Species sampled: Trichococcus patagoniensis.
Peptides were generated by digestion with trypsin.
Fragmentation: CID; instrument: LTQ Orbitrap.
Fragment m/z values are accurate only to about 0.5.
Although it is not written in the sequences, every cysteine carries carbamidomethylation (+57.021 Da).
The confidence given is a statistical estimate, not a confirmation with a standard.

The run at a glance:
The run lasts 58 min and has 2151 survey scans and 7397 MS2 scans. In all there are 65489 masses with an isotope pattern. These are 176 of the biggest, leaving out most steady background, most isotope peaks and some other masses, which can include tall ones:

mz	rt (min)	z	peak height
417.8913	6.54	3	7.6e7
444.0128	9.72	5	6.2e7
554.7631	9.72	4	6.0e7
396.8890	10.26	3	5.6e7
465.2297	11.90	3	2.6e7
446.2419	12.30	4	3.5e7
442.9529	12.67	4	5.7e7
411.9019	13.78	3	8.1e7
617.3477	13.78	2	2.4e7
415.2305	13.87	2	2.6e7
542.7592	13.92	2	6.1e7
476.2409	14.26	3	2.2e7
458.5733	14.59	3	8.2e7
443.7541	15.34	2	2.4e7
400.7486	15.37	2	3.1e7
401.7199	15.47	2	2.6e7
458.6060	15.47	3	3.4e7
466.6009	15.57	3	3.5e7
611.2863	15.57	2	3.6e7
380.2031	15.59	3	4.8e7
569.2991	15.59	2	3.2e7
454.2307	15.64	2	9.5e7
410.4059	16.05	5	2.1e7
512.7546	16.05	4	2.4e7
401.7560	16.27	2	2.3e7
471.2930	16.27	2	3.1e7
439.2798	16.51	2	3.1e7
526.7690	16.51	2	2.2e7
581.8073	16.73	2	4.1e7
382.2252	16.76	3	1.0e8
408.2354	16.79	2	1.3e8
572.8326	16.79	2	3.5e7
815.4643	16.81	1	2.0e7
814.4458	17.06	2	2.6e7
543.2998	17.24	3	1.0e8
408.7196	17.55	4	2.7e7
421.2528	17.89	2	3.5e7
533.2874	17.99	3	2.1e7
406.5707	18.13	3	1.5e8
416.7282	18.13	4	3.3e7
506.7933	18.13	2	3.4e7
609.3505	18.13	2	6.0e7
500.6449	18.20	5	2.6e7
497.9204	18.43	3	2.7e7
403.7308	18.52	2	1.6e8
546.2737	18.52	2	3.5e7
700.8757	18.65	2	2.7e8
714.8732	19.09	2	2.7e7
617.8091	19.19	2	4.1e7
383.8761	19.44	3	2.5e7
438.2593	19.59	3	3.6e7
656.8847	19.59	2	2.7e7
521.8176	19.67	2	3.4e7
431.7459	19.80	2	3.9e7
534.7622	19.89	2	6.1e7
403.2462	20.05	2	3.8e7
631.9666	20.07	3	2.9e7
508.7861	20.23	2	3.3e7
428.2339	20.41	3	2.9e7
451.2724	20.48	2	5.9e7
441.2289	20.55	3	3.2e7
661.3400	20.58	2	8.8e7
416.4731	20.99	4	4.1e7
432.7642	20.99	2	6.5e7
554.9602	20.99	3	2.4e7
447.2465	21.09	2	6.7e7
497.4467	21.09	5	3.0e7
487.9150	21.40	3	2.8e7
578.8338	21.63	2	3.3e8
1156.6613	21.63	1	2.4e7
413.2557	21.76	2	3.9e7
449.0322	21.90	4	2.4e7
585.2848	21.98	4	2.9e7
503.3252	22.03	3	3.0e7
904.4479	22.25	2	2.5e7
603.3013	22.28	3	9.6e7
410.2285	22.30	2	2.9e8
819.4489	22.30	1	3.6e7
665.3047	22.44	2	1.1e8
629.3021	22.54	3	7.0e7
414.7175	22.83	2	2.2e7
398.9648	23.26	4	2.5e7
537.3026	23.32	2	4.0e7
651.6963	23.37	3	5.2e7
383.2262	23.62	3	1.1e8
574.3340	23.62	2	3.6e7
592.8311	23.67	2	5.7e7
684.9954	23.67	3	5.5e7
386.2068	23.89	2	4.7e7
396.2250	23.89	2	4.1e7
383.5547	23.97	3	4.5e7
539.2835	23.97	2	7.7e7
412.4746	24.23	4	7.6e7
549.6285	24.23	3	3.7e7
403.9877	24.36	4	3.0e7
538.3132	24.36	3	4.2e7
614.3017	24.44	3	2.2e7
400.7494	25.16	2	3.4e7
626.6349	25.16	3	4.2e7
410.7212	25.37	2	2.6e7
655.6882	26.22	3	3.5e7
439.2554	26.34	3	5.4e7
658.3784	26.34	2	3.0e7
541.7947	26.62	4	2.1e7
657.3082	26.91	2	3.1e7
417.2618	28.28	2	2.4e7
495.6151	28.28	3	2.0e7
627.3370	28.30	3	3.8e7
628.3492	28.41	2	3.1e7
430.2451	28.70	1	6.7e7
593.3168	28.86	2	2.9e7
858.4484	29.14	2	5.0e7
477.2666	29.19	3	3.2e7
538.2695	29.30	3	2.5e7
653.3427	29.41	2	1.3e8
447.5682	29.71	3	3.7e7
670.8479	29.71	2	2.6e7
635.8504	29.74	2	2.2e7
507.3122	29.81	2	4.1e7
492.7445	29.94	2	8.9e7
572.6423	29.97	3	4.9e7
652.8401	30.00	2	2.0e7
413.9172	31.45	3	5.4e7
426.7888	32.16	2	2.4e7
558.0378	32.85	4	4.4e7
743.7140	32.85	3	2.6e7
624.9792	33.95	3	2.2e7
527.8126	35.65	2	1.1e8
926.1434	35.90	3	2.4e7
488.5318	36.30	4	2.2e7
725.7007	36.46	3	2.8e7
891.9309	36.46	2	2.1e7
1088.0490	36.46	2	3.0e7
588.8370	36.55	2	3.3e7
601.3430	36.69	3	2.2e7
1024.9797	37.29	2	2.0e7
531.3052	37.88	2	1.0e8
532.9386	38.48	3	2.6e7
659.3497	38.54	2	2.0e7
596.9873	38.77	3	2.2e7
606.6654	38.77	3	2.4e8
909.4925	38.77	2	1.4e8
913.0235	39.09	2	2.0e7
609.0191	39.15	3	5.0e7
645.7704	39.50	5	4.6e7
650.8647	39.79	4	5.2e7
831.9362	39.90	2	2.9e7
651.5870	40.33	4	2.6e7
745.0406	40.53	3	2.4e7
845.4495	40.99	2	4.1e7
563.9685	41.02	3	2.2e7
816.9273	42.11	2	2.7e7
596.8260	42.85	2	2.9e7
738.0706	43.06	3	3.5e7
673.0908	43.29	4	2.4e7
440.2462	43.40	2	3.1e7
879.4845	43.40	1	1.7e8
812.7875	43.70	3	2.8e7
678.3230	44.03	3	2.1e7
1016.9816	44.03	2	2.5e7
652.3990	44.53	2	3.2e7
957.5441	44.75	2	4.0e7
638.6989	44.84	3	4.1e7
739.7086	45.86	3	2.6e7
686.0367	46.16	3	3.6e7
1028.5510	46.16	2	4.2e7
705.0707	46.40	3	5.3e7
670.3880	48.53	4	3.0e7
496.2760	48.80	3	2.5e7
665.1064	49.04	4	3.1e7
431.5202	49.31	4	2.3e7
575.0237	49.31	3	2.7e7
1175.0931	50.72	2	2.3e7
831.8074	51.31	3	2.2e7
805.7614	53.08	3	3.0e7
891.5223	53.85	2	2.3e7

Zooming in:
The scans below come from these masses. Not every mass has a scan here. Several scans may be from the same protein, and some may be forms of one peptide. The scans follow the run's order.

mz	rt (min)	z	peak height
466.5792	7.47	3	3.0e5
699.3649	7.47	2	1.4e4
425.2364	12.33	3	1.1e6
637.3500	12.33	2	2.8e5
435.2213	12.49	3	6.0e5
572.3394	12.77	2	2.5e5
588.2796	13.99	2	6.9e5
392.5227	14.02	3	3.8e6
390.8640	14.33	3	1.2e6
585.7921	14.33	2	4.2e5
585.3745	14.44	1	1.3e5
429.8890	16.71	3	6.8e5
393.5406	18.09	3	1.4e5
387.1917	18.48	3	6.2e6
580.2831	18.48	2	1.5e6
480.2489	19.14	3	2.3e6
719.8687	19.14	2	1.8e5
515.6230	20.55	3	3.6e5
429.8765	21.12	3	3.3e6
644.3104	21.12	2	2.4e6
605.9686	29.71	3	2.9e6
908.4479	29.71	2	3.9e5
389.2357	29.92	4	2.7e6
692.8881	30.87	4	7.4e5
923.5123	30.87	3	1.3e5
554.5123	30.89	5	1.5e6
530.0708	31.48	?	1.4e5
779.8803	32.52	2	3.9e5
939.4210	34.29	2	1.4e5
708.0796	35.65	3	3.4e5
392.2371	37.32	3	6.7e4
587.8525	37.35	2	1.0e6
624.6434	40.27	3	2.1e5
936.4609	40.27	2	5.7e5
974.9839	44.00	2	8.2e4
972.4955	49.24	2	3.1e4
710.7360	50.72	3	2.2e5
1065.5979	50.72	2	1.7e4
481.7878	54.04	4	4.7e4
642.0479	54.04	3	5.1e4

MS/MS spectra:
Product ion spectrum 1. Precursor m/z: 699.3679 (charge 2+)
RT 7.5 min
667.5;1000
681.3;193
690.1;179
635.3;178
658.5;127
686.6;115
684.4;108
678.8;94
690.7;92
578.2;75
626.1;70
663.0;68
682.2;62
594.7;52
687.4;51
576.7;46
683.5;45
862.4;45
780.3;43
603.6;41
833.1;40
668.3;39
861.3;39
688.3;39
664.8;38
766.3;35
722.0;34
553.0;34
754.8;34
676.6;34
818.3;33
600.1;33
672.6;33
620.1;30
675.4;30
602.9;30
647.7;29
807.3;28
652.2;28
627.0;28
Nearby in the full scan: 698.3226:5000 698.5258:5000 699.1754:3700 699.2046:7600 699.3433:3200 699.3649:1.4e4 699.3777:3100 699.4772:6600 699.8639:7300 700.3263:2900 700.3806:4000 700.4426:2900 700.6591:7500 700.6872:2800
What it could be:
1. IERNYGKGSVM(ox)K [90%]
Protein: Protein RecA (recA, A0A2T5ILH1)
Peak labels: no assignments

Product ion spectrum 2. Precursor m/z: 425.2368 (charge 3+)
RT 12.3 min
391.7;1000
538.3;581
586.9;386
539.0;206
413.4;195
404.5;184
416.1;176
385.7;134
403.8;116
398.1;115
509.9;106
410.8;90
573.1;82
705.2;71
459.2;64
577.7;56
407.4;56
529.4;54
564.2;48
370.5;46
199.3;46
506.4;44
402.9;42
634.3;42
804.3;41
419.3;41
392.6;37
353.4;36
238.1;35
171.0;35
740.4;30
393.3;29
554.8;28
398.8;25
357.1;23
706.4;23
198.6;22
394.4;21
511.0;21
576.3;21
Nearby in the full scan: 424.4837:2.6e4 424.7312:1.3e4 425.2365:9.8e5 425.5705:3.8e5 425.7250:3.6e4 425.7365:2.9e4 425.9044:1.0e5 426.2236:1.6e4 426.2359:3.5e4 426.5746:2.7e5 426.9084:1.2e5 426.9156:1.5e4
What it could be:
1. TPGTIVASRPM(ox)K [99%]
Protein: Cell shape-determining protein MreB (mreB, A0A2T5IR81)
Peak labels:
- y11^3, 391.7
- y10^2, 538.3
- y11^2, 586.9
- y11-H2O^3, 385.7
- y9^2, 509.9
- y8^2, 459.2
- b11^2, 564.2
- b2, 199.3
- y7^2, 402.9
- y5, 634.3
- y7, 804.3
- b3-H2O, 238.1
- a2, 171.0
- b4, 357.1

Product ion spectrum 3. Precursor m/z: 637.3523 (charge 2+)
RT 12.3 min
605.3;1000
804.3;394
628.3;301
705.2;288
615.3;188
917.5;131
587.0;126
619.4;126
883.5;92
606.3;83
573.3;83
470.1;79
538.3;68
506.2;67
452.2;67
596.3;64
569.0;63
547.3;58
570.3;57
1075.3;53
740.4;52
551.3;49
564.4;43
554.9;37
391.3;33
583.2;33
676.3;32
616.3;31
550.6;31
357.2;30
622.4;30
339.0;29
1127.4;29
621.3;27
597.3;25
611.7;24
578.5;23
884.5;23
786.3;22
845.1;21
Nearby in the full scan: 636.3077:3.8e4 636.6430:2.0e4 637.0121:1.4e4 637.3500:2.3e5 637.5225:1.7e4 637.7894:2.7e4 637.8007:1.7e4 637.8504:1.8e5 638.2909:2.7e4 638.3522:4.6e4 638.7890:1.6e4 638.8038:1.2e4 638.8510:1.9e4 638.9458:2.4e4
The same neutral mass as scan 2, at another charge and at about the same time. The peaks in common include scan 2's b4, y7, y10^2 and y11^2.
What it could be:
1. TPGTIVASRPM(ox)K [99%]
Protein: Cell shape-determining protein MreB (mreB, A0A2T5IR81)
Peak labels:
- y7, 804.3
- parent-H2O^2, 628.3
- y6, 705.2
- y8, 917.5
- y11^2, 587.0
- b9, 883.5
- b5, 470.1
- y10^2, 538.3
- b5-H2O, 452.2
- y4, 547.3
- b6-H2O, 551.3
- b4, 357.2
- b7-H2O, 622.4
- b4-H2O, 339.0
- b11, 1127.4
- b9+i, 884.5
- y7-H2O, 786.3

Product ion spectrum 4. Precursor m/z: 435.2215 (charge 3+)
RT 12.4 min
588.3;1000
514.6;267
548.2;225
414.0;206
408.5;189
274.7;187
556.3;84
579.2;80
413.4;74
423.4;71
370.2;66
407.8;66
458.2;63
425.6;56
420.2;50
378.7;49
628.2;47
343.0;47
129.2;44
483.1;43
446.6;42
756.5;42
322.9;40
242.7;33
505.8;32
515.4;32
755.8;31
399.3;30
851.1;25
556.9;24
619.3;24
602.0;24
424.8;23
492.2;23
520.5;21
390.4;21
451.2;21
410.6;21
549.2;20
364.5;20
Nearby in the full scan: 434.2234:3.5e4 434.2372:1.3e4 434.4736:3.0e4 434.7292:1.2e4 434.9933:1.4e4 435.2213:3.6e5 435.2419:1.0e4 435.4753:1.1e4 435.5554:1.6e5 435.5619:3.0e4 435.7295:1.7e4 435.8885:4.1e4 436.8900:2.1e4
What it could be:
1. KFLTEHPEM(ox)R [99%]
Protein: Protein RecA (recA, A0A2T5ILH1)
Peak labels:
- y9^2, 588.3
- y8^2, 514.6
- y4, 548.2
- y4^2, 274.7
- b9-H2O^2, 556.3
- y9-H2O^2, 579.2
- y6^2, 407.8
- y7^2, 458.2
- b6^2, 378.7
- b6, 756.5
- b5, 619.3
- y3, 451.2
- y4+i, 549.2

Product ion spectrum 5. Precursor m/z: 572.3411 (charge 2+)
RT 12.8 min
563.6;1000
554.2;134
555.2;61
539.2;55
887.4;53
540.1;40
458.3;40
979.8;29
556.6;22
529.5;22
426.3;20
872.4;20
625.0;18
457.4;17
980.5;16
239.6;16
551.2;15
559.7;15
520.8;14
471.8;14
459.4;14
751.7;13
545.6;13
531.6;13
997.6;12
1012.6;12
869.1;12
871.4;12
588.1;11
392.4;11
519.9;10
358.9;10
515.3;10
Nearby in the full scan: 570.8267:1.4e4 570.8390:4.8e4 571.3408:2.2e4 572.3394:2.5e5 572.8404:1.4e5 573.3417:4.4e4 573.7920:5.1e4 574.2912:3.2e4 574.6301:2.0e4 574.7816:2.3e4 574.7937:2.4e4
What it could be:
1. QKALDEALKK [70%]
Protein: Protein RecA (recA, A0A2T5ILH1), if the peptide is right
Peak labels:
- parent-H2O^2, 563.6
- b5-NH3, 539.2
- y8, 887.4
- b9-H2O, 979.8
- b5, 556.6

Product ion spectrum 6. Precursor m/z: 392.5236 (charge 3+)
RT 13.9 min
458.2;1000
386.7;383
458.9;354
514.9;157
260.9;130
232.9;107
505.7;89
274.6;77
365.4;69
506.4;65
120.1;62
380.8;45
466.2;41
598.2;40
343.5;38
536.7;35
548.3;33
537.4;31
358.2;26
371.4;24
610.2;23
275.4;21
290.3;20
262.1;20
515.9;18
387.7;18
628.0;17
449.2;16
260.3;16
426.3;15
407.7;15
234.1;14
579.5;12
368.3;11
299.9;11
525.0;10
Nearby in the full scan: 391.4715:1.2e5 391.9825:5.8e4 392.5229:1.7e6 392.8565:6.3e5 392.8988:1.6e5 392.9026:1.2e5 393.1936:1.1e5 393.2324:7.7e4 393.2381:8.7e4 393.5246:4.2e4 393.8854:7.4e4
Relative to scan 4, this peptide measures about 128.09 Da lighter. The peaks in common include scan 4's y4, y4^2, y7^2 and y8^2.
What it could be:
1. FLTEHPEM(ox)R [99%]
Protein: Protein RecA (recA, A0A2T5ILH1)
Peak labels:
- y7^2, 458.2
- parent-H2O^3, 386.7
- y8^2, 514.9
- b2, 260.9
- a2, 232.9
- y8-H2O^2, 505.7
- y4^2, 274.6
- y4, 548.3

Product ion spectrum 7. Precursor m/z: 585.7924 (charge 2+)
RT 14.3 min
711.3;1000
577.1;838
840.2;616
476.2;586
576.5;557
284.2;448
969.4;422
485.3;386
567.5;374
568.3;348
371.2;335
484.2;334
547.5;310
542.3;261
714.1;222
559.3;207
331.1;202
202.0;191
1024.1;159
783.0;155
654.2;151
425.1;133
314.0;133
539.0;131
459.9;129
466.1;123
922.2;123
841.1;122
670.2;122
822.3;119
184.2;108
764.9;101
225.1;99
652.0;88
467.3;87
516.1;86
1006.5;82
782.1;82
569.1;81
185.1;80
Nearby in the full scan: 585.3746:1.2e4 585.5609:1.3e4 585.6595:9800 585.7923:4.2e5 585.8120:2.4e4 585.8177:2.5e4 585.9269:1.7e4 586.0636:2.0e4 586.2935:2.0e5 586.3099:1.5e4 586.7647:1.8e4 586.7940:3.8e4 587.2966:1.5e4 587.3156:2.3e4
What it could be:
1. SNEEGGILSHK [99%]
Protein: Cell fate regulator YaaT (PSP1 superfamily) (C8U37_11617, A0A2T5IFQ9)
Peak labels:
- y7, 711.3
- parent-H2O^2, 577.1
- y8, 840.2
- y2, 284.2
- y9, 969.4
- y9^2, 485.3
- y3, 371.2
- y4, 484.2
- y10^2, 542.3
- b3, 331.1
- b2, 202.0
- y6, 654.2
- b3-NH3, 314.0
- b4, 459.9
- y8+i, 841.1
- b7-NH3, 670.2
- b2-H2O, 184.2
- y4-NH3, 467.3

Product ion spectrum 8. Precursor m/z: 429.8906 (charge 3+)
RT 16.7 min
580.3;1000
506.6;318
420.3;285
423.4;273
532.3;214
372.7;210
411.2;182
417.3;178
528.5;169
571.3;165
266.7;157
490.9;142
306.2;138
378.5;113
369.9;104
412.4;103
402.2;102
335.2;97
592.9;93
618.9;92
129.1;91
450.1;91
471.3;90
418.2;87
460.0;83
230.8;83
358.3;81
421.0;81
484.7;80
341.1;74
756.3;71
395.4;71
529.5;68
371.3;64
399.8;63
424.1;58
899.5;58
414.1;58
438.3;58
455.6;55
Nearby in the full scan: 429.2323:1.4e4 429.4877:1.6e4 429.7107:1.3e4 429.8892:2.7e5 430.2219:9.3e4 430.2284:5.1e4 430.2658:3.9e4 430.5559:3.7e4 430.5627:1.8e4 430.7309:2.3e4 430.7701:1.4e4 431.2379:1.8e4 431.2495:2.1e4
Compared with scan 4, the neutral mass is about 15.99 Da lighter. Recurring here: that scan's b6 and b6^2. Shifted by that mass, divided by the ion's charge: scan 4's y4 to 532.3, y4^2 to 266.7, y6^2 to 399.8, y7^2 to 450.1, y8^2 to 506.6.
What it could be:
1. KFLTEHPEMR [99%]
Protein: Protein RecA (recA, A0A2T5ILH1)
Peak labels:
- y9^2, 580.3
- y8^2, 506.6
- y4, 532.3
- y3-H2O, 417.3
- y9-H2O^2, 571.3
- y4^2, 266.7
- y2, 306.2
- b6^2, 378.5
- b6-H2O^2, 369.9
- y5^2, 335.2
- y7^2, 450.1
- b6, 756.3
- b3-H2O, 371.3
- y6^2, 399.8
- y7, 899.5

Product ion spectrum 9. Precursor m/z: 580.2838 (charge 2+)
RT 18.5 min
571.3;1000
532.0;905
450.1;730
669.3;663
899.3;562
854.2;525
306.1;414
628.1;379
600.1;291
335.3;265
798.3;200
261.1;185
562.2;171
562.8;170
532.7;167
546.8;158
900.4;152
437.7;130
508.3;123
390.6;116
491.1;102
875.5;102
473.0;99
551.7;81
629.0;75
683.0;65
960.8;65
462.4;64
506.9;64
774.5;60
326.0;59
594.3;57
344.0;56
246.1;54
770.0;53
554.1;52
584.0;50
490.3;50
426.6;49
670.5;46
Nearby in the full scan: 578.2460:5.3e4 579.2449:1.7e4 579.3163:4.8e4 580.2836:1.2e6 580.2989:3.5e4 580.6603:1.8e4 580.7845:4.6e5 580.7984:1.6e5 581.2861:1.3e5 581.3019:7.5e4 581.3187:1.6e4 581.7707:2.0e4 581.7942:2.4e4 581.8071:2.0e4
Compared with scan 6, the neutral mass is about 16.00 Da lighter. Shared peaks include that scan's b2. Shifted by that mass, divided by the ion's charge: scan 6's y4 to 532.0, y7^2 to 450.1, y8^2 to 506.9.
What it could be:
1. FLTEHPEMR [99%]
Protein: Protein RecA (recA, A0A2T5ILH1)
Peak labels:
- parent-H2O^2, 571.3
- y4, 532.0
- y7^2, 450.1
- y5, 669.3
- y7, 899.3
- b7, 854.2
- y2, 306.1
- b5, 628.1
- y5^2, 335.3
- y6, 798.3
- b2, 261.1
- y7+i, 900.4
- y6-H2O^2, 390.6
- b4, 491.1
- b5+i, 629.0
- y8^2, 506.9
- b3-H2O, 344.0
- y5+i, 670.5

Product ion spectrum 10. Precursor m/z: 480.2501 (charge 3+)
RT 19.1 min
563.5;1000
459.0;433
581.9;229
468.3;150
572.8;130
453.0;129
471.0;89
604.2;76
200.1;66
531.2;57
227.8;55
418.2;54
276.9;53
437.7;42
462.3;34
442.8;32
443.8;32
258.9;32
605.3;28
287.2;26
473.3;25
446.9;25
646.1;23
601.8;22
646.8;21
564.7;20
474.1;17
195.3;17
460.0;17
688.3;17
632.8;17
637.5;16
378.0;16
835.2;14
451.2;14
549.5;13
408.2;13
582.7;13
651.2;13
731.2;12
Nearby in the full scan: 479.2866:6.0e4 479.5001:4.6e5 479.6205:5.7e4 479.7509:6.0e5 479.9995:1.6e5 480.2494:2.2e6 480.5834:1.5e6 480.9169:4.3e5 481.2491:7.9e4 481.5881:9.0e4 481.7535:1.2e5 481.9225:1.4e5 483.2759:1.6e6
What it could be:
1. M(ox)ETIIM(ox)DGKGLAK [99%]
Protein: Bifunctional protein FolD (folD, A0A2T5IKH1)
Peak labels:
- y11^2, 581.9
- y11-H2O^2, 572.8
- b8-H2O^2, 453.0
- b5, 604.2
- y2-H2O, 200.1
- y10^2, 531.2
- y8^2, 418.2
- b2, 276.9
- b8^2, 462.3
- b5+i, 605.3
- y6^2, 287.2
- b4-H2O, 473.3

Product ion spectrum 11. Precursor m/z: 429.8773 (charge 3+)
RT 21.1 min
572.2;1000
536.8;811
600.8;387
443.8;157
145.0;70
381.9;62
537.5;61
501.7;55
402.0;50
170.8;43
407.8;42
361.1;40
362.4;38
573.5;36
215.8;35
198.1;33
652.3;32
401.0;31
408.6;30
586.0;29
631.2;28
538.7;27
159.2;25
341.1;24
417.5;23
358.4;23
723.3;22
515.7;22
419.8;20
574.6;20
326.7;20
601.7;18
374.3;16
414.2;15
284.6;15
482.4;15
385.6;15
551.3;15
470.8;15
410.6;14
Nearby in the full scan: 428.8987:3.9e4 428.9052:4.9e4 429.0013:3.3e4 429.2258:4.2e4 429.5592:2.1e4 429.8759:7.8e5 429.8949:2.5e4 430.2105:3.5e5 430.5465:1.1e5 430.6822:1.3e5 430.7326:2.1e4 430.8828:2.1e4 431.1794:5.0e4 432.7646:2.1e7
What it could be:
1. SGAWYAYKGER [99%]
Protein: Protein RecA (recA, A0A2T5ILH1)
Peak labels:
- y9^2, 572.2
- y8^2, 536.8
- y10^2, 600.8
- y7^2, 443.8
- b2, 145.0
- y3, 361.1
- b3-H2O, 198.1
- y5, 652.3
- W immonium, 159.2
- y6, 723.3

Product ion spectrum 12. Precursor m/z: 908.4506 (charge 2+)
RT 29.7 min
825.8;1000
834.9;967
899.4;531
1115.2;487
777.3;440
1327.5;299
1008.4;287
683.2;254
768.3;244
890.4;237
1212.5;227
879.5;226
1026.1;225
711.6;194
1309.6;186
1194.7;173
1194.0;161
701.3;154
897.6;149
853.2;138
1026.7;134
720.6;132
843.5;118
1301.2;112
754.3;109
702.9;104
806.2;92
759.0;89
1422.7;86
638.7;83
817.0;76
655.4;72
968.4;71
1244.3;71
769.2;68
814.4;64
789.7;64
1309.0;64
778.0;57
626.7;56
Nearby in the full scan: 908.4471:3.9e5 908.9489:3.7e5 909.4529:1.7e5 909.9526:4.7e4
What it could be:
1. EKEKGEPVESVDLLDE [99%]
Protein: Protein RecA (recA, A0A2T5ILH1)
Peak labels:
- b15^2 or y15-H2O^2, 834.9
- parent-H2O^2, 899.4
- y10, 1115.2
- b14^2, 777.3
- b12, 1327.5
- b9-H2O, 1008.4
- b6-H2O, 683.2
- b11, 1212.5
- b8-H2O, 879.5
- b12-H2O, 1309.6
- b6, 701.3
- b8, 897.6
- b13-H2O, 1422.7
- y11, 1244.3

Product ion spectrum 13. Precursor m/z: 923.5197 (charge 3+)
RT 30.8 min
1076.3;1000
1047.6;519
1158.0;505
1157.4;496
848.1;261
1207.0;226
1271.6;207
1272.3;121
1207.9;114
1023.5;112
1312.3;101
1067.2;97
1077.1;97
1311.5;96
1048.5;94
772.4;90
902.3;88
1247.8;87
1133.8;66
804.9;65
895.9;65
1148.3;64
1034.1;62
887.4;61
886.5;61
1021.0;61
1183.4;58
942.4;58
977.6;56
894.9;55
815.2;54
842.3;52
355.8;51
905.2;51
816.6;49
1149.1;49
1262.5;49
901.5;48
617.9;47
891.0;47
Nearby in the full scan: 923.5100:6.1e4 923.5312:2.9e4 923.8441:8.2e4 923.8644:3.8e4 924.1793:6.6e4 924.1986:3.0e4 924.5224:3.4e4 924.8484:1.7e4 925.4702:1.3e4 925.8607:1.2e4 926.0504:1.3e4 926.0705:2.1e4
What it could be:
1. IIEVYGPESSGKTTVALHAIAEVQKK [99%]
Protein: Protein RecA (recA, A0A2T5ILH1)
Peak labels:
- y21^2, 1076.3
- y20^2, 1047.6
- y22^2, 1158.0
- y23^2, 1207.0
- y24^2, 1271.6
- y9, 1023.5
- y21-H2O^2, 1067.2
- b25^2, 1311.5
- b24^2, 1247.8
- b20^2, 1034.1
- y8, 886.5
- b19^2, 977.6
- b8, 901.5
- y17^2, 891.0

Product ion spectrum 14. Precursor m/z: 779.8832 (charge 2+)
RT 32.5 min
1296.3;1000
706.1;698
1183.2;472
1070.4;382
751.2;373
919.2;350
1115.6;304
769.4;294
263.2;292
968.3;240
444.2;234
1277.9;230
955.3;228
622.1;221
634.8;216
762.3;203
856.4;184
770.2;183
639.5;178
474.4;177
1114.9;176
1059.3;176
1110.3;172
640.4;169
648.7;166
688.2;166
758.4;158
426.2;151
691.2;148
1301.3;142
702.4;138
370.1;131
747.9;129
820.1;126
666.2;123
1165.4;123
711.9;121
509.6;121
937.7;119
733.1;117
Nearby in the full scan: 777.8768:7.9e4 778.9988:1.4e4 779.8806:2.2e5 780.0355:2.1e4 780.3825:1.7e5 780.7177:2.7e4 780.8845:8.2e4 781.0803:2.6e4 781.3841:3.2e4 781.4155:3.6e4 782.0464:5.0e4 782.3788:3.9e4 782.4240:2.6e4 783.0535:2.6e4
Compared with scan 12, this peptide measures about 257.13 Da lighter. Recurring here: scan 12's y10. Shifted by that mass: scan 12's b6 to 444.2 (b4 here), b11 to 955.3 (b9 here), b12 to 1070.4 (b10 here).
What it could be:
1. EKGEPVESVDLLDE [99%]
Protein: Protein RecA (recA, A0A2T5ILH1)
Peak labels:
- b10, 1070.4
- b7-H2O, 751.2
- y8, 919.2
- y10, 1115.6
- b7, 769.4
- y2, 263.2
- b4, 444.2
- b9, 955.3
- b8, 856.4
- b7+i, 770.2
- b4-H2O, 426.2
- b11-H2O, 1165.4

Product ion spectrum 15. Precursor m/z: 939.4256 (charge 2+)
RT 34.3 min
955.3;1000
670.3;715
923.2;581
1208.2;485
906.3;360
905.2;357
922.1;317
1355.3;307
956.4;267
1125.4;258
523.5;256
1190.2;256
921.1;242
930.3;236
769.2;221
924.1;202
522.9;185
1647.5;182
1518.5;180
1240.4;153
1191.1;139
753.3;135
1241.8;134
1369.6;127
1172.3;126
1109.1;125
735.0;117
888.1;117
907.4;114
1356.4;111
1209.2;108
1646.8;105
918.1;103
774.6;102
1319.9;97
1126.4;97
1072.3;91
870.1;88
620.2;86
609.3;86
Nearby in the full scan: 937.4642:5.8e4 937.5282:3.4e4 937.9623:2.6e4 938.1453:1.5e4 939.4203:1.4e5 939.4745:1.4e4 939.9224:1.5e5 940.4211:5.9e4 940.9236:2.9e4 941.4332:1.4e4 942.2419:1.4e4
What it could be:
1. GSSYNEDGIGEVFYQGR [99%]
Protein: Type I restriction enzyme S subunit (C8U37_10868, A0A2T5IL04)
Peak labels:
- y8, 955.3
- y5, 670.3
- b9, 923.2
- b12, 1208.2
- b9-NH3, 906.3
- b9-H2O, 905.2
- b13, 1355.3
- y8+i, 956.4
- y10, 1125.4
- parent-H2O^2, 930.3
- y6, 769.2
- b9+i, 924.1
- y4, 522.9
- b14, 1518.5
- y11, 1240.4
- b7, 753.3
- y12, 1369.6
- b11, 1109.1
- b7-H2O, 735.0
- b9-NH3+i, 907.4
- b13+i, 1356.4
- b12+i, 1209.2
- y14 or b15, 1646.8
- y10+i, 1126.4
- b6-H2O, 620.2

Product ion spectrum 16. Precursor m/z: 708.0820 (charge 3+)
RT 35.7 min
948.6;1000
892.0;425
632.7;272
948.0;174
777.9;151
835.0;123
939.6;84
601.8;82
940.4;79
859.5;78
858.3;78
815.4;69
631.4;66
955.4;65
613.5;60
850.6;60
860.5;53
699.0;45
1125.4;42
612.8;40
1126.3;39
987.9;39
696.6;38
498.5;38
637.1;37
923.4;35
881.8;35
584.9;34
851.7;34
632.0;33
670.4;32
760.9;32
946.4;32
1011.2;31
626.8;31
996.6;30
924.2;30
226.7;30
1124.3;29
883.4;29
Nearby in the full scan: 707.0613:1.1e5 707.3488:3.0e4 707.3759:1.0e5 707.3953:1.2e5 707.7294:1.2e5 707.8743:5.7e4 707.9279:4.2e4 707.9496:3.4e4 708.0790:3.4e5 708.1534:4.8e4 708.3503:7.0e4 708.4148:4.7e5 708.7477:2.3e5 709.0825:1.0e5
What it could be:
1. LIINNGNAVDIGQVVIVDKK [60%]
Protein: Cell fate regulator YaaT (PSP1 superfamily) (C8U37_11617, A0A2T5IFQ9), if the peptide is right
Peak labels:
- y18^2, 948.6
- y17^2, 892.0
- y18^3, 632.7
- y15^2, 777.9
- y16^2, 835.0
- y18-H2O^2, 939.6
- b15^2, 760.9

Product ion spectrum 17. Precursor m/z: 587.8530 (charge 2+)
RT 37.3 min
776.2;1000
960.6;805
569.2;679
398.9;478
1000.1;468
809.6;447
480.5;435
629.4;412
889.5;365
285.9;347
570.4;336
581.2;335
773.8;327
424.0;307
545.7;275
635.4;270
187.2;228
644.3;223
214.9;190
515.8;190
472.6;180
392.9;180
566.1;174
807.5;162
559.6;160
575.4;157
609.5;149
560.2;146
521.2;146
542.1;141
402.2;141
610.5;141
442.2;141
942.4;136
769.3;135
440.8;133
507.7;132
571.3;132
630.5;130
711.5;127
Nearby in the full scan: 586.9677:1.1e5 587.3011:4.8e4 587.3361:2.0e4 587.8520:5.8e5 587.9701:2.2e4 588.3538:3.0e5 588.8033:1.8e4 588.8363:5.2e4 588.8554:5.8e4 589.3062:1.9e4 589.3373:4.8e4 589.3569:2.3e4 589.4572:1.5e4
What it could be:
1. TIAIFINQVR [99%]
Protein: Protein RecA (recA, A0A2T5ILH1)
Peak labels:
- y6, 776.2
- y8, 960.6
- b4, 398.9
- y8^2, 480.5
- y5, 629.4
- y7, 889.5
- b3, 285.9
- b2, 214.9
- y3, 402.2
- y5+i, 630.5

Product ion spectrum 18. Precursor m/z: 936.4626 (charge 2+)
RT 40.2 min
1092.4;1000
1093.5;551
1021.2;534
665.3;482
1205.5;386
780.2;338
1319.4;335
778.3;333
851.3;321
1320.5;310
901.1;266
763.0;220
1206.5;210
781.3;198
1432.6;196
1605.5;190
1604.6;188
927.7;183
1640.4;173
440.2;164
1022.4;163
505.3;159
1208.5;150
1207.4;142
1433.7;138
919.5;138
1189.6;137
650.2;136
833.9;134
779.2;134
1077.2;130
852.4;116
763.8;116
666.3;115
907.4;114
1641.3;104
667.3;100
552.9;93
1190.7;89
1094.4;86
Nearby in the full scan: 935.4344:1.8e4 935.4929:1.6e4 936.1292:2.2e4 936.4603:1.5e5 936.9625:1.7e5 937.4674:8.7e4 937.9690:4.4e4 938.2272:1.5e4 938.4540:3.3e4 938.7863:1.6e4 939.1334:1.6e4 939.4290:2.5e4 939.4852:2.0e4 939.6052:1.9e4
What it could be:
1. APVGDLNIANEICCIGR [99%]
Protein: Type I restriction enzyme S subunit (C8U37_10868, A0A2T5IL04)
Peak labels:
- y9, 1092.4
- y9+i, 1093.5
- y8, 1021.2
- y5, 665.3
- y10, 1205.5
- b8, 780.2
- y11, 1319.4
- y6, 778.3
- b9, 851.3
- y11+i, 1320.5
- y16^2, 901.1
- y10+i, 1206.5
- b8+i, 781.3
- y12, 1432.6
- y14+i, 1605.5
- y14, 1604.6
- b15, 1640.4
- b5, 440.2
- y8+i, 1022.4
- y4, 505.3
- y12+i, 1433.7
- b12-H2O, 1189.6
- b7-NH3, 650.2
- y6+i, 779.2
- b9+i, 852.4
- y5+i, 666.3
- y7, 907.4
- b15+i, 1641.3
- b12-H2O+i, 1190.7

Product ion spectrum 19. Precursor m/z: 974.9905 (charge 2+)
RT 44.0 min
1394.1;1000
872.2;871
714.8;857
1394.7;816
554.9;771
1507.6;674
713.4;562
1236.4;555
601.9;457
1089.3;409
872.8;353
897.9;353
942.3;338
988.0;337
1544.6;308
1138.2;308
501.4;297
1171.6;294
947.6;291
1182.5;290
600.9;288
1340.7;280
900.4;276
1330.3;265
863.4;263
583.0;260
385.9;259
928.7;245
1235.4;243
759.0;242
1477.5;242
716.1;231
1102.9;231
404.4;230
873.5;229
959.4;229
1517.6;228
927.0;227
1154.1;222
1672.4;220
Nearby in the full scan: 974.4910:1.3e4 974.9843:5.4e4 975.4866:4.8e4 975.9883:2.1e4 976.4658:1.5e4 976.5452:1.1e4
What it could be: none found

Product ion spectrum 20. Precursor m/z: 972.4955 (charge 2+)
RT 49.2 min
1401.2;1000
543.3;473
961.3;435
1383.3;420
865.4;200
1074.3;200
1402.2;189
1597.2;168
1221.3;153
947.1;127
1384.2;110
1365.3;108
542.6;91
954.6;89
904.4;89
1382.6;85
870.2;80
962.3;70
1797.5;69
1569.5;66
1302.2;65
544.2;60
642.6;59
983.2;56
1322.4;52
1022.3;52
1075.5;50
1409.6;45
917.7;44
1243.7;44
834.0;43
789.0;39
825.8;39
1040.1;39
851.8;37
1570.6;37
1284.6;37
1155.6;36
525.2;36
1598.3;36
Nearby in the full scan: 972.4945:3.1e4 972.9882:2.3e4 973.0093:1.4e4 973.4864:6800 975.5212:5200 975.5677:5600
What it could be:
1. TLCCSTFLGDFVPVSIK [99%]
Protein: Cell fate regulator YaaT (PSP1 superfamily) (C8U37_11617, A0A2T5IFQ9)
Peak labels:
- b12, 1401.2
- y5, 543.3
- y9, 961.3
- b12-H2O, 1383.3
- y15^2, 865.4
- y10, 1074.3
- b12+i, 1402.2
- y11, 1221.3
- b12-H2O+i, 1384.2
- y8, 904.4
- b7, 870.2
- y9+i, 962.3
- b16, 1797.5
- b11, 1302.2
- y5+i, 544.2
- b8, 983.2
- y12, 1322.4
- b9-H2O, 1022.3
- y13, 1409.6
- y7, 789.0
- b9, 1040.1
- y5-H2O, 525.2

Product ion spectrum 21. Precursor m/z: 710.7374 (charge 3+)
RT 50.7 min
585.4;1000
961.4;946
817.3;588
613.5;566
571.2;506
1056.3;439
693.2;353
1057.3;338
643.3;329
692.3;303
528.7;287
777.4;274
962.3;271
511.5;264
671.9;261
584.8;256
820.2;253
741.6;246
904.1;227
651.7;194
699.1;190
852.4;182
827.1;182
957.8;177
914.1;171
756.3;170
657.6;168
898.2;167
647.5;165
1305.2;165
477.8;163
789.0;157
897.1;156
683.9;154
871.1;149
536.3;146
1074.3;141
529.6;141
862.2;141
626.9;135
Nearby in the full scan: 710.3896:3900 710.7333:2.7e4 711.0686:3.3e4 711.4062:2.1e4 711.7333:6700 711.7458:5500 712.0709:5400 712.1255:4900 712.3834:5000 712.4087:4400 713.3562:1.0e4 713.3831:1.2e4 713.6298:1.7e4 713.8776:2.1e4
What it could be:
1. VPAFDKVEAVIGSPALFLEK [90%]
Protein: Triosephosphate isomerase (tpiA, A0A2T5IN60)
Peak labels:
- b11^2, 585.4
- y9, 961.4
- y7, 817.3
- b12^2, 613.5
- b10, 1056.3
- b10+i, 1057.3
- b10^2 or y10-H2O^2, 528.7
- y9+i, 962.3
- b15^2, 741.6
- b13^2, 657.6
- b16-H2O^2, 789.0
- y4, 536.3
- y10, 1074.3

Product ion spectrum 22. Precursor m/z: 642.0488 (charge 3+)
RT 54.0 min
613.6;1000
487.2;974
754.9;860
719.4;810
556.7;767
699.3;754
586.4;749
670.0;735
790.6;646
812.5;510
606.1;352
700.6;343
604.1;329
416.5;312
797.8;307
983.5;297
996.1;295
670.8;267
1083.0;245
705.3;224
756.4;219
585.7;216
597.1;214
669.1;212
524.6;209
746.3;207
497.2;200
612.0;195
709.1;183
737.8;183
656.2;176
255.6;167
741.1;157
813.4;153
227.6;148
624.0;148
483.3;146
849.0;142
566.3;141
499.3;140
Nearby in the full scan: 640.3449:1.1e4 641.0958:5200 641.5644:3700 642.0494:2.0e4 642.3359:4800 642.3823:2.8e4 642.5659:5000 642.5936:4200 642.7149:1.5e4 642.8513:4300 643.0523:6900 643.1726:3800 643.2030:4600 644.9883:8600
What it could be:
1. NLKELAKEADILVAAIGR [99%]
Protein: Bifunctional protein FolD (folD, A0A2T5IKH1)
Peak labels:
- b11^2, 613.6
- y5, 487.2
- b14^2, 754.9
- b13^2, 719.4
- b10^2, 556.7
- y7, 699.3
- y6, 586.4
- b12^2, 670.0
- b15^2, 790.6
- y8, 812.5
- y17^3, 604.1
- y4, 416.5
- y8+i, 813.4
- y16^2, 849.0
- b9^2, 499.3

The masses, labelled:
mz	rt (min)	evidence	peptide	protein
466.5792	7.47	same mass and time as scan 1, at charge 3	IERNYGKGSVM(ox)K	recA
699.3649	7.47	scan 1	IERNYGKGSVM(ox)K	recA
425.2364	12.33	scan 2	TPGTIVASRPM(ox)K	mreB
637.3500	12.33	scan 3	TPGTIVASRPM(ox)K	mreB
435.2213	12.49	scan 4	KFLTEHPEM(ox)R	recA
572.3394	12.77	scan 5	QKALDEALKK (uncertain)	recA, if the peptide is right
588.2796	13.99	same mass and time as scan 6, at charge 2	FLTEHPEM(ox)R	recA
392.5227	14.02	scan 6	FLTEHPEM(ox)R	recA
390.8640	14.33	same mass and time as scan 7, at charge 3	SNEEGGILSHK	Cell fate regulator YaaT (PSP1 superfamily) (A0A2T5IFQ9)
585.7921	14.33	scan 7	SNEEGGILSHK	Cell fate regulator YaaT (PSP1 superfamily) (A0A2T5IFQ9)
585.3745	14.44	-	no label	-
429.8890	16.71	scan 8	KFLTEHPEMR	recA
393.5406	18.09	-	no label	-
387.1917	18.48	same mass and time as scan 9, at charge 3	FLTEHPEMR	recA
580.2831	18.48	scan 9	FLTEHPEMR	recA
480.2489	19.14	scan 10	M(ox)ETIIM(ox)DGKGLAK	folD
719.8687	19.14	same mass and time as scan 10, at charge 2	M(ox)ETIIM(ox)DGKGLAK	folD
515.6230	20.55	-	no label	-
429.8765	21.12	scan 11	SGAWYAYKGER	recA
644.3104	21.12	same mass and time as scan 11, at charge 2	SGAWYAYKGER	recA
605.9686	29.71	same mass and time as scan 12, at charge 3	EKEKGEPVESVDLLDE	recA
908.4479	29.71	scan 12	EKEKGEPVESVDLLDE	recA
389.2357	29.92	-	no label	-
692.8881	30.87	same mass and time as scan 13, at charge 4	IIEVYGPESSGKTTVALHAIAEVQKK	recA
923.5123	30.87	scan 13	IIEVYGPESSGKTTVALHAIAEVQKK	recA
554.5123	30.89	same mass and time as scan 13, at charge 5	IIEVYGPESSGKTTVALHAIAEVQKK	recA
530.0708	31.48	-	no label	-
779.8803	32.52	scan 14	EKGEPVESVDLLDE	recA
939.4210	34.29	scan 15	GSSYNEDGIGEVFYQGR	Type I restriction enzyme S subunit (A0A2T5IL04)
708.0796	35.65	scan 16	LIINNGNAVDIGQVVIVDKK (uncertain)	Cell fate regulator YaaT (PSP1 superfamily) (A0A2T5IFQ9), if the peptide is right
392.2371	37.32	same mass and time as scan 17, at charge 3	TIAIFINQVR	recA
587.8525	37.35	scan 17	TIAIFINQVR	recA
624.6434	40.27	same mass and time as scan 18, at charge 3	APVGDLNIANEICCIGR	Type I restriction enzyme S subunit (A0A2T5IL04)
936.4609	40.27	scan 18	APVGDLNIANEICCIGR	Type I restriction enzyme S subunit (A0A2T5IL04)
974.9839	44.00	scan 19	no label	-
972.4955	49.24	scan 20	TLCCSTFLGDFVPVSIK	Cell fate regulator YaaT (PSP1 superfamily) (A0A2T5IFQ9)
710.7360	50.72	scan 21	VPAFDKVEAVIGSPALFLEK	tpiA
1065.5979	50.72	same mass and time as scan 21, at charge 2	VPAFDKVEAVIGSPALFLEK	tpiA
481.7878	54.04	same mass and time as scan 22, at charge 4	NLKELAKEADILVAAIGR	folD
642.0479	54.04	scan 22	NLKELAKEADILVAAIGR	folD

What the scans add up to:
- Scans 1, 4, 6, 8, 9, 11, 12, 13, 14 and 17: 8 peptides of Protein RecA (recA, A0A2T5ILH1). These scans cover residues 19-30, 63-88, 189-198, 289-299, 309-318 and 341-356 of its 356 residues. Scan 5 may belong here too.
- Scans 7 and 20: 2 peptides of Cell fate regulator YaaT (PSP1 superfamily) (C8U37_11617, A0A2T5IFQ9). These scans cover residues 51-61 and 164-180 of its 263 residues. Scan 16 may belong here too.
- Scans 10 and 22: 2 peptides of Bifunctional protein FolD (folD, A0A2T5IKH1). These scans cover residues 1-13 and 194-211 of its 279 residues.
- Scans 15 and 18: 2 peptides of Type I restriction enzyme S subunit (C8U37_10868, A0A2T5IL04). These scans cover residues 247-263 and 295-311 of its 414 residues.